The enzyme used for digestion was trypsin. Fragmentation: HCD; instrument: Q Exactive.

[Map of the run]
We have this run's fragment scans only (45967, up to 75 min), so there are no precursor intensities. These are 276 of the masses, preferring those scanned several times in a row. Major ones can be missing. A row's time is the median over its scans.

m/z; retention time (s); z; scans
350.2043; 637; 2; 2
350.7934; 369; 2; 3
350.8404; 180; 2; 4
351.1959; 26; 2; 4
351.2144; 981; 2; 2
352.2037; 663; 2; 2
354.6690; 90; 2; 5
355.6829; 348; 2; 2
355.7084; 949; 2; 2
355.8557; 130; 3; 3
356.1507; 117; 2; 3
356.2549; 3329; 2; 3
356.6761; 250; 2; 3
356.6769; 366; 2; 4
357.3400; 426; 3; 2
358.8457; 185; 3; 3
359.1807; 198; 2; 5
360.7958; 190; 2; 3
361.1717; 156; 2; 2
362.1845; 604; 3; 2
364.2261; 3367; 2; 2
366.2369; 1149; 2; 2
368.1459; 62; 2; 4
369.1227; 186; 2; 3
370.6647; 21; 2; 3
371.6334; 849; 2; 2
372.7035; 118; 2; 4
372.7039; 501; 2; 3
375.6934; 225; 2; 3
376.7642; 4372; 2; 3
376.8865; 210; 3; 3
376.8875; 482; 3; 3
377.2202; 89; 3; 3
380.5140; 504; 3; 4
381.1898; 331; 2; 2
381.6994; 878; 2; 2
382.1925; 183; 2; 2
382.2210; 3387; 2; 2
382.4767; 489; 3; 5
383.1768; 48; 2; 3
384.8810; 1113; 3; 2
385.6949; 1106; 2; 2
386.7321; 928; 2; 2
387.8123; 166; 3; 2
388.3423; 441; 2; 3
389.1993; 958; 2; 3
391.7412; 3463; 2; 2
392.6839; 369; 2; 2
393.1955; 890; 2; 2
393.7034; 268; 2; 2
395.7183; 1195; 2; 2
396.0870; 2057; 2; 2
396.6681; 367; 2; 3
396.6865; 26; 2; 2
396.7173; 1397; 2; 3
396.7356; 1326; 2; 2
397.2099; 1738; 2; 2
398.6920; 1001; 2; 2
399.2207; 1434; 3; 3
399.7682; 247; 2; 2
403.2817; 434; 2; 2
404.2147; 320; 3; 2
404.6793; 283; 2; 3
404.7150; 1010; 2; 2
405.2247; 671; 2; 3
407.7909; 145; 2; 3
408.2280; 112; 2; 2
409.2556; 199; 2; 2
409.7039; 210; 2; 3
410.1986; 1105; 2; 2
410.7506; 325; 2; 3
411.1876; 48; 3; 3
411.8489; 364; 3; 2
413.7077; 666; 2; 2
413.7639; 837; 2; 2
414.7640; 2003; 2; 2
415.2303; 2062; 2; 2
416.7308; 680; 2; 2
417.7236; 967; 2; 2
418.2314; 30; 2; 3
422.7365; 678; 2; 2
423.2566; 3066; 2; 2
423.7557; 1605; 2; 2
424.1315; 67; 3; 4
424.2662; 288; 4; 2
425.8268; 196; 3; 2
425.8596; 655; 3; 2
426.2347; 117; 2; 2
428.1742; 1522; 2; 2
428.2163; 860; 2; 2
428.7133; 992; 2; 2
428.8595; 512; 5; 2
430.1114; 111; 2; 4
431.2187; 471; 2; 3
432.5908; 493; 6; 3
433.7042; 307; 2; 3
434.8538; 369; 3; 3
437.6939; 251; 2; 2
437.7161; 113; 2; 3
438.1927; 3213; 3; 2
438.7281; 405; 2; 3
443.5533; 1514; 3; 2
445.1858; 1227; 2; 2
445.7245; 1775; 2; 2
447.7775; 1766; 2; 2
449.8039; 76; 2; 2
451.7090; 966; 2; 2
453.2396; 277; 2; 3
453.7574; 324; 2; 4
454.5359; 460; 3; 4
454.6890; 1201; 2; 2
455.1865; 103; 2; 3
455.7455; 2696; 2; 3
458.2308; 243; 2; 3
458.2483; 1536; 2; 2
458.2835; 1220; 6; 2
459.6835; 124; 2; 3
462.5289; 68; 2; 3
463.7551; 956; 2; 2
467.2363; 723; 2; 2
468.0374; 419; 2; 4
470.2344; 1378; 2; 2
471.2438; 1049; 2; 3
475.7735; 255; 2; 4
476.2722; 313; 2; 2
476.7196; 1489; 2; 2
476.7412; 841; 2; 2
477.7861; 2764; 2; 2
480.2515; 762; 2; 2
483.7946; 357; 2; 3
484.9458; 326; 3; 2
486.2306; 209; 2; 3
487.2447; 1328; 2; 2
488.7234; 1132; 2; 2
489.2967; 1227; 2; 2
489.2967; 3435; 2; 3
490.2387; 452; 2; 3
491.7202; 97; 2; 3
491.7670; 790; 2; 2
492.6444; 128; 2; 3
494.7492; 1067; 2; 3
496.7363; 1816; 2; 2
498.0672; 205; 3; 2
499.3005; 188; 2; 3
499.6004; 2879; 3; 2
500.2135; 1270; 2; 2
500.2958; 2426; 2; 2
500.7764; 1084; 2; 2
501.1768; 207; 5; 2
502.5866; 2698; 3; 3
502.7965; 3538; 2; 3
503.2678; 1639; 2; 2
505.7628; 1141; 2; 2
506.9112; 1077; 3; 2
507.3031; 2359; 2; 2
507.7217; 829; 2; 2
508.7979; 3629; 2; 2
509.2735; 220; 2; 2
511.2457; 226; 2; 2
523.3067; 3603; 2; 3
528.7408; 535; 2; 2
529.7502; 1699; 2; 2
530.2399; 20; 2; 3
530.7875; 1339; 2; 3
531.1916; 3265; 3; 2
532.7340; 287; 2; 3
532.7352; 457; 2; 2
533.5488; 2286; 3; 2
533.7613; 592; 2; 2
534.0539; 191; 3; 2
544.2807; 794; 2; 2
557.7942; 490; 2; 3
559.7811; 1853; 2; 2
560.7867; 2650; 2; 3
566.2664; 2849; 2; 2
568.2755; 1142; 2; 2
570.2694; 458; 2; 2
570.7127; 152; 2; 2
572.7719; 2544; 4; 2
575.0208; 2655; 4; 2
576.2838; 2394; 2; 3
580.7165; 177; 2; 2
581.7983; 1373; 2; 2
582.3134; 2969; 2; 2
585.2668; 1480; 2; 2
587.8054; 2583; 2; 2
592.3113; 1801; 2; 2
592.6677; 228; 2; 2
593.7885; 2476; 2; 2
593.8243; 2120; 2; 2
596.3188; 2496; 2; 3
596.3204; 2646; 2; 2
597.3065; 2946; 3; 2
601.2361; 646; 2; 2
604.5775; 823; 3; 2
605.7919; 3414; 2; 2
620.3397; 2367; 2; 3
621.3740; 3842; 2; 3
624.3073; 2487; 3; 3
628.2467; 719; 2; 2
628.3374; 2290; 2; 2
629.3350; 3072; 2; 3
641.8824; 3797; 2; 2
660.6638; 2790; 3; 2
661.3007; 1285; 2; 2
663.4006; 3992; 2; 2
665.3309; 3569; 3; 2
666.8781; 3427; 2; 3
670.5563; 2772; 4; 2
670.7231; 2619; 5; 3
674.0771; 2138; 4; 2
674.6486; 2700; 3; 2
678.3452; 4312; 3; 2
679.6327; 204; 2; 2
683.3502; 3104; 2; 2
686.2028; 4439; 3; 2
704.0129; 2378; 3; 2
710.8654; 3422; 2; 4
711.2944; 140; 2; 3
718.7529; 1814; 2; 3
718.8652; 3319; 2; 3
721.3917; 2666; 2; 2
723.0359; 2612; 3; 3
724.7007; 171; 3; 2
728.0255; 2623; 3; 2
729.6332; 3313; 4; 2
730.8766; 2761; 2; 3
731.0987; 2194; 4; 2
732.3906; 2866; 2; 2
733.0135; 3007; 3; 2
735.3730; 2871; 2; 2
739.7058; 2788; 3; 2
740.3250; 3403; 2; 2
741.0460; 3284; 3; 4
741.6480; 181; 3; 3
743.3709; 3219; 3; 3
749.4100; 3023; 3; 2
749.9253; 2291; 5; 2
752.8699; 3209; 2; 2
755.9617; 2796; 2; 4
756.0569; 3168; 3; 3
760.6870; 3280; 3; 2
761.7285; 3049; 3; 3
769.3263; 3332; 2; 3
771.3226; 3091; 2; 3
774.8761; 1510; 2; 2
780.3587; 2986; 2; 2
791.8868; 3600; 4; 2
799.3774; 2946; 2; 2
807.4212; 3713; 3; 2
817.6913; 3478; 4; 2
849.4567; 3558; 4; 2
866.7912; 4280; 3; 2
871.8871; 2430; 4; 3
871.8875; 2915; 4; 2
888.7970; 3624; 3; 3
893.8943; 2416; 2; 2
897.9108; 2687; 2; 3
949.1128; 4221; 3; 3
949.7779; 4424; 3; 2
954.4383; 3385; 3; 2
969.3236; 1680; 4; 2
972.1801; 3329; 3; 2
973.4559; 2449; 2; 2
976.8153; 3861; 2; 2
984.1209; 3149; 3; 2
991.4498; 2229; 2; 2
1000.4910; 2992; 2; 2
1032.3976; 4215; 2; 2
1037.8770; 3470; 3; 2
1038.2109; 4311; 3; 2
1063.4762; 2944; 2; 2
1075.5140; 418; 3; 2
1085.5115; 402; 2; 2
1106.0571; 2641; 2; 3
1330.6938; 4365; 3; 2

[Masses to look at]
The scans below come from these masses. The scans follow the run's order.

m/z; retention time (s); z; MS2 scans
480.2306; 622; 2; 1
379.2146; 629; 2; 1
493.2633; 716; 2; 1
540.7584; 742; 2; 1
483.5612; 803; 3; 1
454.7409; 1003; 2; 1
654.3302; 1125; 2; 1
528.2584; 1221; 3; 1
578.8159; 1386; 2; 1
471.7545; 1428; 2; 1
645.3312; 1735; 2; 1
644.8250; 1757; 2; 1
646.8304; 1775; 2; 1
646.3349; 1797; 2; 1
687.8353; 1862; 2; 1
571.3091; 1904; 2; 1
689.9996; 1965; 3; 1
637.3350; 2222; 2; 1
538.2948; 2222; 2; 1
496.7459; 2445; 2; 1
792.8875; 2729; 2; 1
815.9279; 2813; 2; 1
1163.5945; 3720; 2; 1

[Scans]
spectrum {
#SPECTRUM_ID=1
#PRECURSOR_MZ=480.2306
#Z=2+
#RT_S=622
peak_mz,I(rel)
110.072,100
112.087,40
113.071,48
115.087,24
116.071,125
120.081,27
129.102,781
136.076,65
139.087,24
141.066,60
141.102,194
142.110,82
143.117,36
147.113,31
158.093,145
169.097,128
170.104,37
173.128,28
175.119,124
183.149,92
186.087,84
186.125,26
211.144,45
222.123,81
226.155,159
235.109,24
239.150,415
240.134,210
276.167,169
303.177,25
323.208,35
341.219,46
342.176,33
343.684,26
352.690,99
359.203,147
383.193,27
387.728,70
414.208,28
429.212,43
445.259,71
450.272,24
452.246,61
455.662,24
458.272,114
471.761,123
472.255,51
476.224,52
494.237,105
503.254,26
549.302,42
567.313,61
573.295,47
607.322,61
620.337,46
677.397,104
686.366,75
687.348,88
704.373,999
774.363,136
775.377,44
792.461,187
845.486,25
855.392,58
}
Fragment assignments: 112.087 imm(R-NH3), 158.093 a2, 175.119 y1, 186.087 b2, 342.176 y3-NH3, 359.203 y3, 414.208 y8-H2O^2+, 458.272 y4, 573.295 y5, 687.348 y6, 774.363 y7
Proposed sequence: NASNDVPSR
Probability correct: 0.90

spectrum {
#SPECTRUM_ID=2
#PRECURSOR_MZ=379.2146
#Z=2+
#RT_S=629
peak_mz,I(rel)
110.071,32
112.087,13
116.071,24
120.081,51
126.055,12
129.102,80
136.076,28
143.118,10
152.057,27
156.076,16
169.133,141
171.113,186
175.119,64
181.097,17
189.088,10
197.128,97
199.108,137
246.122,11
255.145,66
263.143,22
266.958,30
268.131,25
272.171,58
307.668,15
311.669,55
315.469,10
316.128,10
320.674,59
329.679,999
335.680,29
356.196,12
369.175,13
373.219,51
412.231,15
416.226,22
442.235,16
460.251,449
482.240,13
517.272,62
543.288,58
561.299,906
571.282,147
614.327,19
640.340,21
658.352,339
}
Fragment assignments: 112.087 imm(R-NH3), 169.133 a2, 171.113 int. PT-CO, 175.119 y1, 181.097 int. PT-H2O, 189.088 int. TS, 197.128 b2, 199.108 int. PT, 255.145 y2-NH3, 272.171 y2, 320.674 y6-H2O^2+, 329.679 y6^2+, 356.196 y3-NH3, 373.219 y3, 460.251 y4, 543.288 y5-H2O, 561.299 y5, 640.340 y6-H2O, 658.352 y6
Proposed sequence: VPTSTPR
Probability correct: 0.99

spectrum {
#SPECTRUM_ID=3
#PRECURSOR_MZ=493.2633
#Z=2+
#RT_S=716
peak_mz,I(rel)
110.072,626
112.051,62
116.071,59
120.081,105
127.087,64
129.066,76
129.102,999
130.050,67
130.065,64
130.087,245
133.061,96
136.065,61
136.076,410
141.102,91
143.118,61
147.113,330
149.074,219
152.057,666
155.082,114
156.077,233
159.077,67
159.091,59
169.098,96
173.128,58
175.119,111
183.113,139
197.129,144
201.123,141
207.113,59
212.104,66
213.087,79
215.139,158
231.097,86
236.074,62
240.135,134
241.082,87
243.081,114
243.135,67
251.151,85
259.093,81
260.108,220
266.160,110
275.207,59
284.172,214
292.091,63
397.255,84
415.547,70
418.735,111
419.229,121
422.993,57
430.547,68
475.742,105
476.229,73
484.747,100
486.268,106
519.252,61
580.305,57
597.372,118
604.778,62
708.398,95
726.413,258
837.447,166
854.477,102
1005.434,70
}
Fragment assignments: 110.072 imm(H), 129.102 y1-H2O, 130.087 y1-NH3, 147.113 y1, 243.081 b2-NH3, 260.108 b2, 266.160 y2-H2O, 284.172 y2, 397.255 y3, 418.735 y7-H2O^2+, 419.229 y7-NH3^2+, 484.747 prec-NH3^2+, 597.372 y5, 708.398 y6-H2O, 726.413 y6, 837.447 y7-NH3, 854.477 y7
Proposed sequence: MQETVLHK
Probability correct: 0.99

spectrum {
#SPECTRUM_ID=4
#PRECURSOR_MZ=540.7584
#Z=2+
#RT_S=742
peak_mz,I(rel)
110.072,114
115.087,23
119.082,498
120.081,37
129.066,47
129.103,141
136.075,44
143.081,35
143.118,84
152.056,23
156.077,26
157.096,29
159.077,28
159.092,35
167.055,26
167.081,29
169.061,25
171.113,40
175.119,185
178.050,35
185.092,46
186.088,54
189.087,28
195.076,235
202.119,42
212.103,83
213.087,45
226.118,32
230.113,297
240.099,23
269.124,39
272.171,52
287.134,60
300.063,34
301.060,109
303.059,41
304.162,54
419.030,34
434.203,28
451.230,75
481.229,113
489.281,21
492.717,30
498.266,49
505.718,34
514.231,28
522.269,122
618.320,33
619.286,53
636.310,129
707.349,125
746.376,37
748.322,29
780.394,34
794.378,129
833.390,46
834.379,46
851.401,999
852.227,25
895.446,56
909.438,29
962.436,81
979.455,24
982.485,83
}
Fragment assignments: 120.081 imm(F), 159.077 int. SA, 175.119 y1, 186.088 int. QG, 202.119 a2, 212.103 b2-H2O, 213.087 b2-NH3, 230.113 b2, 269.124 b3-H2O, 287.134 b3, 304.162 y2, 434.203 y3-NH3, 451.230 y3, 481.229 y9-H2O^2+, 522.269 y4, 619.286 y5-NH3, 636.310 y5, 707.349 y6, 794.378 y7, 833.390 y8-H2O, 834.379 y8-NH3, 851.401 y8, 962.436 y9-NH3, 979.455 y9
Proposed sequence: TQGSANAFER
Probability correct: 0.99

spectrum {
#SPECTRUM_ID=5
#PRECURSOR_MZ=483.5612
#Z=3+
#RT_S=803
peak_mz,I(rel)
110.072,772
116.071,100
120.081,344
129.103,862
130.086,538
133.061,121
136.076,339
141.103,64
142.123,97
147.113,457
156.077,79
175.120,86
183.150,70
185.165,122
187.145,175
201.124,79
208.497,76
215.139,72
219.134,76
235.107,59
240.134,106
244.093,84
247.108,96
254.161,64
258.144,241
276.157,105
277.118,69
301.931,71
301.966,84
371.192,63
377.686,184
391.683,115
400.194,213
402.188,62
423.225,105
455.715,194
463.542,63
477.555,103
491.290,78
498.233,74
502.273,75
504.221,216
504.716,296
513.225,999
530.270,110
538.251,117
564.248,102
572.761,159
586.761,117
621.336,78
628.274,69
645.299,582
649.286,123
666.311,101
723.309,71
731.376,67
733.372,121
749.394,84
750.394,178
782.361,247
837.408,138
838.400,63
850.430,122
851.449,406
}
Fragment assignments: 110.072 imm(H), 120.081 imm(F), 129.103 y1-H2O, 130.086 y1-NH3, 147.113 y1, 244.093 int. QD, 254.161 b2, 258.144 y2-H2O, 276.157 y2, 277.118 int. FE, 391.683 b6^2+, 402.188 y6^2+, 423.225 y3, 455.715 b7^2+, 504.221 b8-H2O^2+, 504.716 b8-NH3^2+, 513.225 b8^2+, 530.270 b4, 538.251 y4, 586.761 b9^2+, 628.274 b5-NH3, 645.299 b5, 649.286 y5-NH3, 666.311 y5, 782.361 b6
Proposed sequence: RPFEDHQDFEK isolated at M+1
Probability correct: 0.99

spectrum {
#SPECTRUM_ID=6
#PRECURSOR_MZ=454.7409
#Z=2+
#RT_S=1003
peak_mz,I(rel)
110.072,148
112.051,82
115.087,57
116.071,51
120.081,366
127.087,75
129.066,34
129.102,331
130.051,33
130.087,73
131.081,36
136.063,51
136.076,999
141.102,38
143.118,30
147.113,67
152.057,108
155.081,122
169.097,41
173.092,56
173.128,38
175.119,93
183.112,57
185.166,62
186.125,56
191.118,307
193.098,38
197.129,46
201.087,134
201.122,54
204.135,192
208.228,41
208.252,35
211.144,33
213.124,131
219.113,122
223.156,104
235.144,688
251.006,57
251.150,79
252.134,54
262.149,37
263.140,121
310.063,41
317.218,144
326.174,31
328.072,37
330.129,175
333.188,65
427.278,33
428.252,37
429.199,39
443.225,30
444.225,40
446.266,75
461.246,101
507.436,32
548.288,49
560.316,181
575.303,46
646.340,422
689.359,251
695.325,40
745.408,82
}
Fragment assignments: 129.102 y1-H2O, 130.087 y1-NH3, 136.076 imm(Y), 147.113 y1, 173.092 int. AE-CO, 186.125 y2-H2O, 201.087 int. AE, 204.135 y2, 235.144 a2, 263.140 b2, 317.218 y3, 330.129 int. AEE, 428.252 y4-H2O, 429.199 int. VAEE, 575.303 y5, 646.340 y6, 745.408 y7
Proposed sequence: YVAEEIGK
Probability correct: 0.99

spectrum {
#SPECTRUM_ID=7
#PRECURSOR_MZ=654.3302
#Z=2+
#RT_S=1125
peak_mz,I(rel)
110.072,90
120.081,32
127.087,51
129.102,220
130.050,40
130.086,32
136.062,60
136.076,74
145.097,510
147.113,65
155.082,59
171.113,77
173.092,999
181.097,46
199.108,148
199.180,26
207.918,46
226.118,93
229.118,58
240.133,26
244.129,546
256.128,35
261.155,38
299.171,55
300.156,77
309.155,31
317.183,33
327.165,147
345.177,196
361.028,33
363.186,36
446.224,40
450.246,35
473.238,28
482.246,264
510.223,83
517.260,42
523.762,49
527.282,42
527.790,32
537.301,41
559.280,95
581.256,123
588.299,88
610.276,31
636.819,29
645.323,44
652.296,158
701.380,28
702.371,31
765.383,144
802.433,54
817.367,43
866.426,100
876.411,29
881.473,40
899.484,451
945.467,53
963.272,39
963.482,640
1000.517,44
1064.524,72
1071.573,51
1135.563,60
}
Fragment assignments: 129.102 y1-H2O, 130.086 y1-NH3, 145.097 a2, 147.113 y1, 155.082 b2-H2O, 171.113 int. TP-CO, 173.092 b2, 181.097 int. TP-H2O, 199.108 int. TP, 226.118 b3-H2O, 244.129 b3, 300.156 int. TPT, 317.183 a4, 327.165 b4-H2O, 345.177 b4, 363.186 y3, 446.224 y4-CH4SO, 450.246 y9-CH4SO^2+, 473.238 y9-H2O^2+, 482.246 y9^2+, 510.223 y4, 517.260 y5-CH4SO, 523.762 y10-H2O^2+, 559.280 y11-H2O^2+, 581.256 y5, 588.299 y6-CH4SO, 645.323 prec-H2O^2+, 652.296 y6, 701.380 y7-CH4SO, 765.383 y7, 802.433 y8-CH4SO, 866.426 y8, 881.473 b10-CH4SO, 899.484 y9-CH4SO, 945.467 b10, 963.482 y9, 1064.524 y10, 1071.573 y11-CH4SO, 1135.563 y11
Proposed sequence: TAATPTLAAM[Oxidation]TDK
Probability correct: 0.99

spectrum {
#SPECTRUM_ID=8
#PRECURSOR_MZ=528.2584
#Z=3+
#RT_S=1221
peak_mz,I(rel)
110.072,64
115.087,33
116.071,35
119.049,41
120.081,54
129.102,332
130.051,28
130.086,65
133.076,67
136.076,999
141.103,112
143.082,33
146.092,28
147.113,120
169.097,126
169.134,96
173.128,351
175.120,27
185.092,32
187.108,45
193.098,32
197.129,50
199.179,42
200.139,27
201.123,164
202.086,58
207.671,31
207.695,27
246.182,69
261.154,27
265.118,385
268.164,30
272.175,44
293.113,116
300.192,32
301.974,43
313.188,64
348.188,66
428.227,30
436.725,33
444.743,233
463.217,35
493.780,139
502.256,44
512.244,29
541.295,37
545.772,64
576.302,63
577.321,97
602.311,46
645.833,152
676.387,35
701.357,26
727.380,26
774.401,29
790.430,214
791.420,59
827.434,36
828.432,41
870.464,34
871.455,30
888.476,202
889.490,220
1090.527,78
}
Fragment assignments: 129.102 y1-H2O, 130.086 y1-NH3, 136.076 imm(Y), 147.113 y1, 173.128 int. SL-CO, 185.092 int. PS, 201.123 int. SL, 261.154 y2, 265.118 a2, 293.113 b2, 313.188 int. PSK, 348.188 y3, 444.743 y8^2+, 463.217 y4, 502.256 y9^2+, 541.295 int. PSKLD, 545.772 y10^2+, 576.302 y5, 602.311 y11^2+, 645.833 y12^2+, 701.357 y13-H2O^2+, 774.401 y7-NH3, 791.420 y7, 870.464 y8-H2O, 871.455 y8-NH3, 888.476 y8, 1090.527 y10
Proposed sequence: YESLSDPSKLDSNK
Probability correct: 0.99

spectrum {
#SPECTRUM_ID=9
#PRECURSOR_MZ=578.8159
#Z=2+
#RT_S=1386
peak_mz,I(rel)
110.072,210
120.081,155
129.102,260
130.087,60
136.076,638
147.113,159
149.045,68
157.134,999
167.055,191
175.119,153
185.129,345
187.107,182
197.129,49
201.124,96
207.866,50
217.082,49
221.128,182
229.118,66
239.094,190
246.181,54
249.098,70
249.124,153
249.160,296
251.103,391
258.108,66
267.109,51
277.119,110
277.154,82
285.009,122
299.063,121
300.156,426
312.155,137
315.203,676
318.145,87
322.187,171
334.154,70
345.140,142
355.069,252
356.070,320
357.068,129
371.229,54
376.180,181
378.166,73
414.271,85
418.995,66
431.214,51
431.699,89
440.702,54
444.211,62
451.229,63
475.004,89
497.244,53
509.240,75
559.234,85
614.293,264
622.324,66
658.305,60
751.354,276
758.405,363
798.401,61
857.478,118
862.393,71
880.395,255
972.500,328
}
Fragment assignments: 129.102 y1-H2O, 130.087 y1-NH3, 147.113 y1, 157.134 a2, 185.129 b2, 201.124 y2-NH3, 300.156 b3, 315.203 y3, 345.140 int. SEQ, 414.271 y4, 444.211 int. VSEQ, 758.405 y7, 857.478 y8, 972.500 y9
Proposed sequence: AIDVSEQVPAK
Probability correct: 0.99

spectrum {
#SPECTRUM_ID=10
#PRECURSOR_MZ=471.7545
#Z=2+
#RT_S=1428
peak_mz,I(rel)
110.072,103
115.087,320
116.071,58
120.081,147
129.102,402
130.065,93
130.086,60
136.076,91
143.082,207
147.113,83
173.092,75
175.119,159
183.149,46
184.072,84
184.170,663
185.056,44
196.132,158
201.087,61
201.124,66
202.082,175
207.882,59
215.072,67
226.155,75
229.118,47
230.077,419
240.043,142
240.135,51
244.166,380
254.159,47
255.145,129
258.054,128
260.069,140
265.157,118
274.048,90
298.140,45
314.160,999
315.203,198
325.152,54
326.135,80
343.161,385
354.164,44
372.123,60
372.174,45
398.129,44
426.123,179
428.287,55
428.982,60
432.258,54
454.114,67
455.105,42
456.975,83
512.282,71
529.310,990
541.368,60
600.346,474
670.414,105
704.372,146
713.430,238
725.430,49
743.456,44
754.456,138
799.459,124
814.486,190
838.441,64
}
Fragment assignments: 175.119 y1, 202.082 a2, 230.077 b2, 265.157 y5^2+, 325.152 b3-H2O, 326.135 b3-NH3, 343.161 b3, 432.258 y4, 512.282 y5-NH3, 529.310 y5, 600.346 y6, 713.430 y7
Proposed sequence: NDLAPSLGR
Probability correct: 0.99

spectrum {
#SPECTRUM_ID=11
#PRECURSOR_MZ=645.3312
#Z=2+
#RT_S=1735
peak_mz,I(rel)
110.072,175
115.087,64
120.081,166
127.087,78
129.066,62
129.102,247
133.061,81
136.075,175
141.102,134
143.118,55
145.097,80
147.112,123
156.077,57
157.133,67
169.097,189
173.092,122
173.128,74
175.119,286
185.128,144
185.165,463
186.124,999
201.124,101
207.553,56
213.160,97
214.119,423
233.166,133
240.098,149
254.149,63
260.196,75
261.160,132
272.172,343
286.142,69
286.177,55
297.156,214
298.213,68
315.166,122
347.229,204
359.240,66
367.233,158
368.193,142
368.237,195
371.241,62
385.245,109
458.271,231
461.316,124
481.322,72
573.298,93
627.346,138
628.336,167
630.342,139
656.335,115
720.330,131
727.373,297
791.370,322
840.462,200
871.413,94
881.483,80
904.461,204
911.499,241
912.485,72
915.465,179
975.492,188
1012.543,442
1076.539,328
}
Fragment assignments: 175.119 y1, 186.124 a2, 214.119 b2, 272.172 y2, 286.177 int. TAL, 297.156 b3-H2O, 315.166 b3, 368.193 b4-H2O, 371.241 y3, 385.245 int. VTAL, 458.271 y4, 573.298 y5, 656.335 y6-CH4SO, 720.330 y6, 727.373 y7-CH4SO, 791.370 y7, 840.462 y8-CH4SO, 904.461 y8, 911.499 y9-CH4SO, 975.492 y9, 1012.543 y10-CH4SO, 1076.539 y10
Proposed sequence: NVTALAM[Oxidation]DSVPR
Probability correct: 0.99

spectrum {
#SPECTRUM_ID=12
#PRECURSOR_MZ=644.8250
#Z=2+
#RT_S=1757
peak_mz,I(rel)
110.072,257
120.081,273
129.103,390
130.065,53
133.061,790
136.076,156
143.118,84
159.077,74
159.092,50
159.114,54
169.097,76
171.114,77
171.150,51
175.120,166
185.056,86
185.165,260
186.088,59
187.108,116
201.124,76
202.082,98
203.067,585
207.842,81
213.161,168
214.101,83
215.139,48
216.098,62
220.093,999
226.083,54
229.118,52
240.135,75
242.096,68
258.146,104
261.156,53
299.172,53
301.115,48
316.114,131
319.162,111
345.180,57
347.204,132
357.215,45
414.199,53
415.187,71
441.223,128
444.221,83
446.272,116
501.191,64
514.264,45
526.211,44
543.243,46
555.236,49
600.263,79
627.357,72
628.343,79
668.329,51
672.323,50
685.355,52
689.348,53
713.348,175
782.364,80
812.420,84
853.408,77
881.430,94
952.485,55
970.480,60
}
Fragment assignments: 133.061 y1, 143.118 int. IG-CO, 159.077 int. SA, 159.114 int. VS-CO, 169.097 int. VS-H2O, 171.114 int. IG, 185.165 a2, 186.088 int. GQ, 187.108 int. VS, 202.082 y2-H2O, 203.067 y2-NH3, 213.161 b2, 220.093 y2, 240.135 int. AVS-H2O, 258.146 int. AVS, 299.172 int. IGQ, 301.115 int. GQD, 316.114 int. DEA, 319.162 y3, 345.180 int. SAVS, 357.215 int. VSAV, 414.199 int. IGQD, 415.187 int. DEAV, 685.355 a7, 713.348 b7, 812.420 b8, 881.430 b9-H2O, 952.485 b10-H2O, 970.480 b10
Proposed sequence: VIGQDEAVSAVSN
Probability correct: 0.99

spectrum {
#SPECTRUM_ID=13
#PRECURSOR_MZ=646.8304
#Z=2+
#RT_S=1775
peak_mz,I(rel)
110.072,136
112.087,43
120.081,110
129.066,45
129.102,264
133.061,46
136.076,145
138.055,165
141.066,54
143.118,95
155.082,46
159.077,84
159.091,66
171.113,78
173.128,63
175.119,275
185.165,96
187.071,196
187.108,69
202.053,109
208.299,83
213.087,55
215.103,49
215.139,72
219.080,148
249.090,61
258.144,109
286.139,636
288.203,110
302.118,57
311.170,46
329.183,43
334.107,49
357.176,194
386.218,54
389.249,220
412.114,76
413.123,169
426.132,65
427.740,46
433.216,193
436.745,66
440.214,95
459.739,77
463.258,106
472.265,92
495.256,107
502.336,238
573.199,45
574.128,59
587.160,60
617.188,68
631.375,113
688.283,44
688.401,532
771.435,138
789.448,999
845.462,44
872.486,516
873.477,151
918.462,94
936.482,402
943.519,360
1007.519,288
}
Fragment assignments: 112.087 imm(R-NH3), 143.118 int. VA-CO, 159.077 a2, 171.113 int. VA, 175.119 y1, 187.071 b2, 187.108 int. DV-CO, 215.103 int. DV, 215.139 int. IT, 219.080 int. AM[Oxidation], 249.090 int. M[Oxidation]T, 258.144 a3, 286.139 b3, 288.203 y2, 329.183 a4, 357.176 b4, 386.218 y7-H2O^2+, 389.249 y3, 440.214 b5-CH4SO, 459.739 y8-H2O^2+, 495.256 y9-H2O^2+, 502.336 y4, 631.375 y5, 688.401 y6, 771.435 y7-H2O, 789.448 y7, 872.486 y8-CH4SO, 918.462 y8-H2O, 936.482 y8, 943.519 y9-CH4SO, 1007.519 y9
Proposed sequence: ADVAM[Oxidation]TGEITLR
Probability correct: 0.99

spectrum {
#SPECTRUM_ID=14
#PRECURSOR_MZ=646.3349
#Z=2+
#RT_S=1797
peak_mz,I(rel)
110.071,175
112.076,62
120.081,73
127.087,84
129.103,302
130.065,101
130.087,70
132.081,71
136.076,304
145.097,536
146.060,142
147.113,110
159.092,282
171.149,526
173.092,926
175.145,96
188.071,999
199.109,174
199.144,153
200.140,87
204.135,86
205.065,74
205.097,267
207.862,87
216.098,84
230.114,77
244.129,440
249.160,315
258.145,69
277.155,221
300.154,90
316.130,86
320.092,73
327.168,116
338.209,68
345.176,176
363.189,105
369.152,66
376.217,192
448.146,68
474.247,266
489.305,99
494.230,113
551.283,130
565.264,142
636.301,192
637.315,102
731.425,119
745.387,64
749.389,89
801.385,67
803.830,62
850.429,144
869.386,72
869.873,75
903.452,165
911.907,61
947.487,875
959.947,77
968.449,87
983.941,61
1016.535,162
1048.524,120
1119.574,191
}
Relative to scan 7, this peptide measures about 15.99 Da lighter. Recurring here: that scan's b2, b3, b4, y1 and y3. Shifted by that mass: scan 7's y4 to 494.230, y5 to 565.264, y6 to 636.301, y7 to 749.389, y8 to 850.429.
Fragment assignments: 129.103 y1-H2O, 130.087 y1-NH3, 145.097 a2, 147.113 y1, 173.092 b2, 199.109 int. TP, 244.129 b3, 300.154 int. TPT, 327.168 b4-H2O, 345.176 b4, 363.189 y3, 474.247 y9^2+, 494.230 y4, 551.283 y11-H2O^2+, 565.264 y5, 636.301 y6, 749.389 y7, 850.429 y8, 947.487 y9, 1048.524 y10, 1119.574 y11
Proposed sequence: TAATPTLAAMTDK
Probability correct: 0.99

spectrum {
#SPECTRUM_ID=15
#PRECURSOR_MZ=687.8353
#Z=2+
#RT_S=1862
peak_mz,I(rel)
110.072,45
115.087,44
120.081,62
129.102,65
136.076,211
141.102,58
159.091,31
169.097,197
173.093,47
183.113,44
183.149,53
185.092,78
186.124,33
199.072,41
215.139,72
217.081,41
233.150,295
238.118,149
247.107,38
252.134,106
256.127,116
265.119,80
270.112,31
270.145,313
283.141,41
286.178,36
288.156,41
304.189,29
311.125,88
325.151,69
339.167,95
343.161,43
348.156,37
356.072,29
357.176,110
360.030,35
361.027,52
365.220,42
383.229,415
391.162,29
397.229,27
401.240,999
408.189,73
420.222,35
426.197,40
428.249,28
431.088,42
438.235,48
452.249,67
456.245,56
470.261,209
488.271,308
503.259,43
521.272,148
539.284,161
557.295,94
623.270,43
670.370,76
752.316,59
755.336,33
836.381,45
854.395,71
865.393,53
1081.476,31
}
Fragment assignments: -
Proposed sequence: no peptide assigned

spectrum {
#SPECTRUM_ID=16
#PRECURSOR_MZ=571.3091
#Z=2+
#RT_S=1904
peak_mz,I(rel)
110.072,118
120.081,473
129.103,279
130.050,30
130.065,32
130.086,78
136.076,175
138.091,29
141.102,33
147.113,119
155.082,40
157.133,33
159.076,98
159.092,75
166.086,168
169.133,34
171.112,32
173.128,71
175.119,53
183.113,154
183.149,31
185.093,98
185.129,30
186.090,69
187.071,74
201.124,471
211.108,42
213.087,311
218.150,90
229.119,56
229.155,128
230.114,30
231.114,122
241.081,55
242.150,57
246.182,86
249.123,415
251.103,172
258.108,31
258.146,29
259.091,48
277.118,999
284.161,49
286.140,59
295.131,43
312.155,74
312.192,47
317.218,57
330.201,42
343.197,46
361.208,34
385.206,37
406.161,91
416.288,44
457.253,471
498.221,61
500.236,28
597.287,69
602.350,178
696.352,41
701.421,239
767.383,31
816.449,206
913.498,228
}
Fragment assignments: 129.103 y1-H2O, 130.086 y1-NH3, 147.113 y1, 201.124 a2, 211.108 b2-H2O, 218.150 y2, 229.119 b2, 286.140 int. VGE, 312.155 int. VPD, 317.218 y3, 385.206 int. VGEV, 416.288 y4, 457.253 y9^2+, 498.221 int. PDVGE, 597.287 b6, 602.350 y6, 701.421 y7, 816.449 y8, 913.498 y9
Proposed sequence: EVPDVGEVVAK
Probability correct: 0.99

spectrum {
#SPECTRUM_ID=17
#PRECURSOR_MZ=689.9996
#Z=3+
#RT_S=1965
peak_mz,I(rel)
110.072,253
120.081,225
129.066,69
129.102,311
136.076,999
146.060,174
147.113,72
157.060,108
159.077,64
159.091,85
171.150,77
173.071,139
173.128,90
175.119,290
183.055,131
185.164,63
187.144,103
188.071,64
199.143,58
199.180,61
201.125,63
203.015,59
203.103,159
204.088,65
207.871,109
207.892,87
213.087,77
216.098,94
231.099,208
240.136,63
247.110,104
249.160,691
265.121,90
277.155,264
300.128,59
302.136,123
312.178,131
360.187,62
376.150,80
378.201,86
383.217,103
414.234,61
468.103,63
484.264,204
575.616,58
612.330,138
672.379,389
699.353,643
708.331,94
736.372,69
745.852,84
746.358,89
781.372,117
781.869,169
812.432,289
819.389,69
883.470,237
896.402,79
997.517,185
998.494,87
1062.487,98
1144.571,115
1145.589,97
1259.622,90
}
Fragment assignments: 110.072 imm(H), 120.081 imm(F), 129.066 int. AG, 136.076 imm(Y), 173.128 int. LS-CO, 175.119 y1, 201.125 int. LS, 203.103 int. TE-CO, 213.087 int. TE-H2O, 216.098 int. SQ, 231.099 int. TE, 249.160 a2, 277.155 b2, 302.136 int. TEA, 312.178 y2, 360.187 b3-H2O, 378.201 b3, 383.217 y3, 484.264 y4, 612.330 y5, 699.353 y6, 708.331 y13-H2O^2+, 745.852 y14^2+, 746.358 y14^2+ 13C, 781.372 y15^2+, 781.869 y15^2+ 13C, 812.432 y7, 883.470 y8, 896.402 y17^2+, 997.517 y9, 1144.571 y10, 1259.622 y11
Proposed sequence: LYTEAGSSDFNALSQTAHR
Probability correct: 0.99

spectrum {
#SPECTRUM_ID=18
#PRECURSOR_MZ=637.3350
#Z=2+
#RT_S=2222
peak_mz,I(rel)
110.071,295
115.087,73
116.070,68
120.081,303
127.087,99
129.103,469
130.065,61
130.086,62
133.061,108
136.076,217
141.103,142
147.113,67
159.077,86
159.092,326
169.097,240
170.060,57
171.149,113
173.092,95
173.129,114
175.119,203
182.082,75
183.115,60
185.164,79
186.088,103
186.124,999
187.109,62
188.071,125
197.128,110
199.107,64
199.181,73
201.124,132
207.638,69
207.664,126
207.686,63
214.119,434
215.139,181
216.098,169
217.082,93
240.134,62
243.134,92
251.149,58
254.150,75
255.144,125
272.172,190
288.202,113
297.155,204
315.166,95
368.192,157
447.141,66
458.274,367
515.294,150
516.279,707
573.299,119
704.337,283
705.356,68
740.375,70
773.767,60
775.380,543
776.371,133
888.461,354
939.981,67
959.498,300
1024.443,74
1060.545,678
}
Against scan 11, the neutral mass is about 15.99 Da lighter. Recurring here: that scan's b2, b3, y1, y2, y4 and y5. Moved by the same mass: that scan's y6 to 704.337, y7 to 775.380, y8 to 888.461, y9 to 959.498, y10 to 1060.545.
Fragment assignments: 169.097 int. SV-H2O, 173.092 int. TA, 173.129 int. VT-CO, 175.119 y1, 183.115 int. VT-H2O, 186.124 a2, 187.109 int. SV, 197.128 int. VP, 201.124 int. VT, 214.119 b2, 255.144 y2-NH3, 272.172 y2, 297.155 b3-H2O, 315.166 b3, 368.192 b4-H2O, 458.274 y4, 573.299 y5, 704.337 y6, 775.380 y7, 888.461 y8, 959.498 y9, 1060.545 y10
Proposed sequence: NVTALAMDSVPR
Probability correct: 0.99

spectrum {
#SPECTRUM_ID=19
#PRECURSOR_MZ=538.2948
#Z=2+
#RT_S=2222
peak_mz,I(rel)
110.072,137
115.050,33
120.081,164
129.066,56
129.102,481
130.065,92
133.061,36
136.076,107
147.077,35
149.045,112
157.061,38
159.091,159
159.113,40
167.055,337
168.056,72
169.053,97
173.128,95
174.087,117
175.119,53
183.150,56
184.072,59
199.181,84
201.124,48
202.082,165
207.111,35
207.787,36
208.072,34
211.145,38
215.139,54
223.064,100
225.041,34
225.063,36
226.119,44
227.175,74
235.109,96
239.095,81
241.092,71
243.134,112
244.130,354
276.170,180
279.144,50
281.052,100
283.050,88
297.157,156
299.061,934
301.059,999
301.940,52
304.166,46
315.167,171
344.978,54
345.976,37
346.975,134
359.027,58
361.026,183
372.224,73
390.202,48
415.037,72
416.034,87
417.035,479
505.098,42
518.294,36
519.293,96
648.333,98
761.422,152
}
Fragment assignments: 120.081 imm(F), 129.066 y1-H2O, 147.077 y1, 174.087 a2, 184.072 b2-H2O, 202.082 b2, 226.119 y2-H2O, 244.130 y2, 297.157 b3-H2O, 315.167 b3, 372.224 y3, 519.293 y4, 648.333 y5, 761.422 y6
Proposed sequence: NSILEFKPQ
Probability correct: 0.99

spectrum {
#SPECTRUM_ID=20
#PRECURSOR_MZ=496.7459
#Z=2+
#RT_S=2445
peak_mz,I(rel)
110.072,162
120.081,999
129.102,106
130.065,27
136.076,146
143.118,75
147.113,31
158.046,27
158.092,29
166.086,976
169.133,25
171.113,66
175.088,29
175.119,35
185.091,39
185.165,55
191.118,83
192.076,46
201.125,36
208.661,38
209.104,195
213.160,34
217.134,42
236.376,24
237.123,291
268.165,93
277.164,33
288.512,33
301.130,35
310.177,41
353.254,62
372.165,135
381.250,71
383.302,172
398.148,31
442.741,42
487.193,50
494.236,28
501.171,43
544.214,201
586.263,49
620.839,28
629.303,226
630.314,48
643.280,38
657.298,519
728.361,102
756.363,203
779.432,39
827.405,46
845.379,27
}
Fragment assignments: 110.072 imm(H), 120.081 imm(F), 136.076 imm(Y), 143.118 int. GI-CO, 166.086 y1, 171.113 int. GI, 185.165 int. IV-CO, 209.104 b2, 213.160 int. IV, 237.123 y2, 301.130 int. HY, 372.165 b3, 487.193 b4, 544.214 b5, 629.303 a6, 657.298 b6, 756.363 b7, 827.405 b8
Proposed sequence: AHYDGIVAF
Probability correct: 0.99

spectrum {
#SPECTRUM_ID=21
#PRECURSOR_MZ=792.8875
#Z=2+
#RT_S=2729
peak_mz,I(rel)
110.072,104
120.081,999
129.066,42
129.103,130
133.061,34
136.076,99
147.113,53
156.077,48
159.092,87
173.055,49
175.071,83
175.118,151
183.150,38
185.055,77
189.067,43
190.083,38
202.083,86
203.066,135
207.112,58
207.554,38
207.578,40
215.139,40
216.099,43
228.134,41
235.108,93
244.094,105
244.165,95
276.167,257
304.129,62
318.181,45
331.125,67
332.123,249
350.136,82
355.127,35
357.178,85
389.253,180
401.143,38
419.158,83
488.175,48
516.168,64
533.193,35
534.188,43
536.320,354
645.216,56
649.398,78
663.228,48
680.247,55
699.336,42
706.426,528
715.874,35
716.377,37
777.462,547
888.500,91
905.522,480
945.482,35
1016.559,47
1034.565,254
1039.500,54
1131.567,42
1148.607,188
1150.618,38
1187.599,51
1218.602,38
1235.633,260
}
Fragment assignments: 120.081 imm(F), 129.066 int. AG, 175.071 a2, 175.118 y1, 185.055 b2-H2O, 202.083 int. SN, 203.066 b2, 207.112 int. SF-CO, 215.139 int. IT, 216.099 int. NE-CO, 235.108 int. SF, 244.094 int. NE, 276.167 y2, 318.181 int. GLF, 331.125 int. SNE, 332.123 b3-H2O, 350.136 b3, 389.253 y3, 419.158 b4-H2O, 534.188 b5-NH3, 536.320 y4, 649.398 y5, 663.228 b6-NH3, 680.247 b6, 706.426 y6, 777.462 y7, 888.500 y8-NH3, 905.522 y8, 1016.559 y9-H2O, 1034.565 y9, 1148.607 y10, 1218.602 y11-NH3, 1235.633 y11
Proposed sequence: DSFSNEQAGLFITR
Probability correct: 0.99

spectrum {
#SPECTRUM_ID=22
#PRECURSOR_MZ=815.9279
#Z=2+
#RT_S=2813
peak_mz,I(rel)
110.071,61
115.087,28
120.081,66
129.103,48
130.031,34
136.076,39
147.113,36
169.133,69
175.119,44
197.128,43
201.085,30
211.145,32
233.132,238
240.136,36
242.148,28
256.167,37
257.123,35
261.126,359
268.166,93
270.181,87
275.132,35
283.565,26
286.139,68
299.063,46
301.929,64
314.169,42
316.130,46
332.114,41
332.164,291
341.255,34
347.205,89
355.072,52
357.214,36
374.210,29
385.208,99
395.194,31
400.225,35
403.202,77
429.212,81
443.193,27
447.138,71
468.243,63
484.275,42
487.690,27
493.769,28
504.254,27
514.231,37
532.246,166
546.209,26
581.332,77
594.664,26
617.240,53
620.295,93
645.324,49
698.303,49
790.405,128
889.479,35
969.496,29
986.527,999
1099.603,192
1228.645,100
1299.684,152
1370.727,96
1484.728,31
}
Fragment assignments: 175.119 y1, 197.128 b2-CH4SO, 201.085 int. AE, 211.145 int. LP, 233.132 a2, 256.167 int. LAA, 261.126 b2, 268.166 b3-CH4SO, 270.181 int. VGL, 314.169 int. AEL, 332.164 b3, 347.205 y3, 385.208 int. LAAE, 403.202 b4, 468.243 b5-CH4SO, 493.769 y10^2+, 514.231 b5-H2O, 532.246 b5, 581.332 b6-CH4SO, 620.295 y6, 645.324 b6, 790.405 y8, 889.479 y9, 969.496 y10-NH3, 986.527 y10, 1099.603 y11, 1228.645 y12, 1299.684 y13, 1370.727 y14
Proposed sequence: M[Oxidation]LAAELPVGLGTDATR
Probability correct: 0.99

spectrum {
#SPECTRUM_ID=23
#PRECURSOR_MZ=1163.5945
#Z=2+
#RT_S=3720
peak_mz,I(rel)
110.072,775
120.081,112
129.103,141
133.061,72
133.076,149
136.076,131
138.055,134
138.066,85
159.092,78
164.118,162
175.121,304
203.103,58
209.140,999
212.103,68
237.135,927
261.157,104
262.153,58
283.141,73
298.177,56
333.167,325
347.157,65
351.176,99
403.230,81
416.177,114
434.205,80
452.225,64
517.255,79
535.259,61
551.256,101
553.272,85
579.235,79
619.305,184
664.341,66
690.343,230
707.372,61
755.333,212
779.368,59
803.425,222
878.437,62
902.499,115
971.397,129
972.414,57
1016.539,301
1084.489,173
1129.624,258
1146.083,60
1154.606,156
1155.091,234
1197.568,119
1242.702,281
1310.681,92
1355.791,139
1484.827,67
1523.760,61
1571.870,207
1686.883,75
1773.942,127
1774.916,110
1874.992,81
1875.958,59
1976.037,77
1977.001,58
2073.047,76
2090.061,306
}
Fragment assignments: 110.072 imm(H), 175.121 y1, 203.103 int. TT, 209.140 a2, 237.135 b2, 333.167 b3-H2O, 351.176 b3, 403.230 y3, 452.225 b4, 535.259 b5-H2O, 553.272 b5, 619.305 y5, 690.343 y6, 755.333 b7, 803.425 y7, 902.499 y8, 971.397 b9, 1016.539 y9, 1084.489 b10, 1129.624 y10, 1154.606 prec-H2O^2+, 1155.091 prec-NH3^2+, 1197.568 b11, 1242.702 y11, 1310.681 b12, 1355.791 y12, 1484.827 y13, 1523.760 b14, 1571.870 y14, 1686.883 y15, 1773.942 y16, 1874.992 y17, 1976.037 y18, 2073.047 y19-NH3, 2090.061 y19
Proposed sequence: HVNTTSDSEILLNVLASELDR
Probability correct: 0.99

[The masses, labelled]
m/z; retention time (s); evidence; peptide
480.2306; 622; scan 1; NASNDVPSR
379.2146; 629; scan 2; VPTSTPR
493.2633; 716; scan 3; MQETVLHK
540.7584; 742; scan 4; TQGSANAFER
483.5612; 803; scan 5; RPFEDHQDFEK isolated at M+1
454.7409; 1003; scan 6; YVAEEIGK
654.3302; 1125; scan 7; TAATPTLAAM[Oxidation]TDK
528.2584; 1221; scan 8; YESLSDPSKLDSNK
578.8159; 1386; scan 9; AIDVSEQVPAK
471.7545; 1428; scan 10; NDLAPSLGR
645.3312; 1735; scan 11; NVTALAM[Oxidation]DSVPR
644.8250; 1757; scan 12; VIGQDEAVSAVSN
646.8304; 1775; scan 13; ADVAM[Oxidation]TGEITLR
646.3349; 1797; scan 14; TAATPTLAAMTDK
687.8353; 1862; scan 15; no label
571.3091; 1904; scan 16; EVPDVGEVVAK
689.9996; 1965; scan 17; LYTEAGSSDFNALSQTAHR
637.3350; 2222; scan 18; NVTALAMDSVPR
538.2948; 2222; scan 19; NSILEFKPQ
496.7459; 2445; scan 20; AHYDGIVAF
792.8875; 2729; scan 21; DSFSNEQAGLFITR
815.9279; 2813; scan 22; M[Oxidation]LAAELPVGLGTDATR
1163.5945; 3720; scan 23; HVNTTSDSEILLNVLASELDR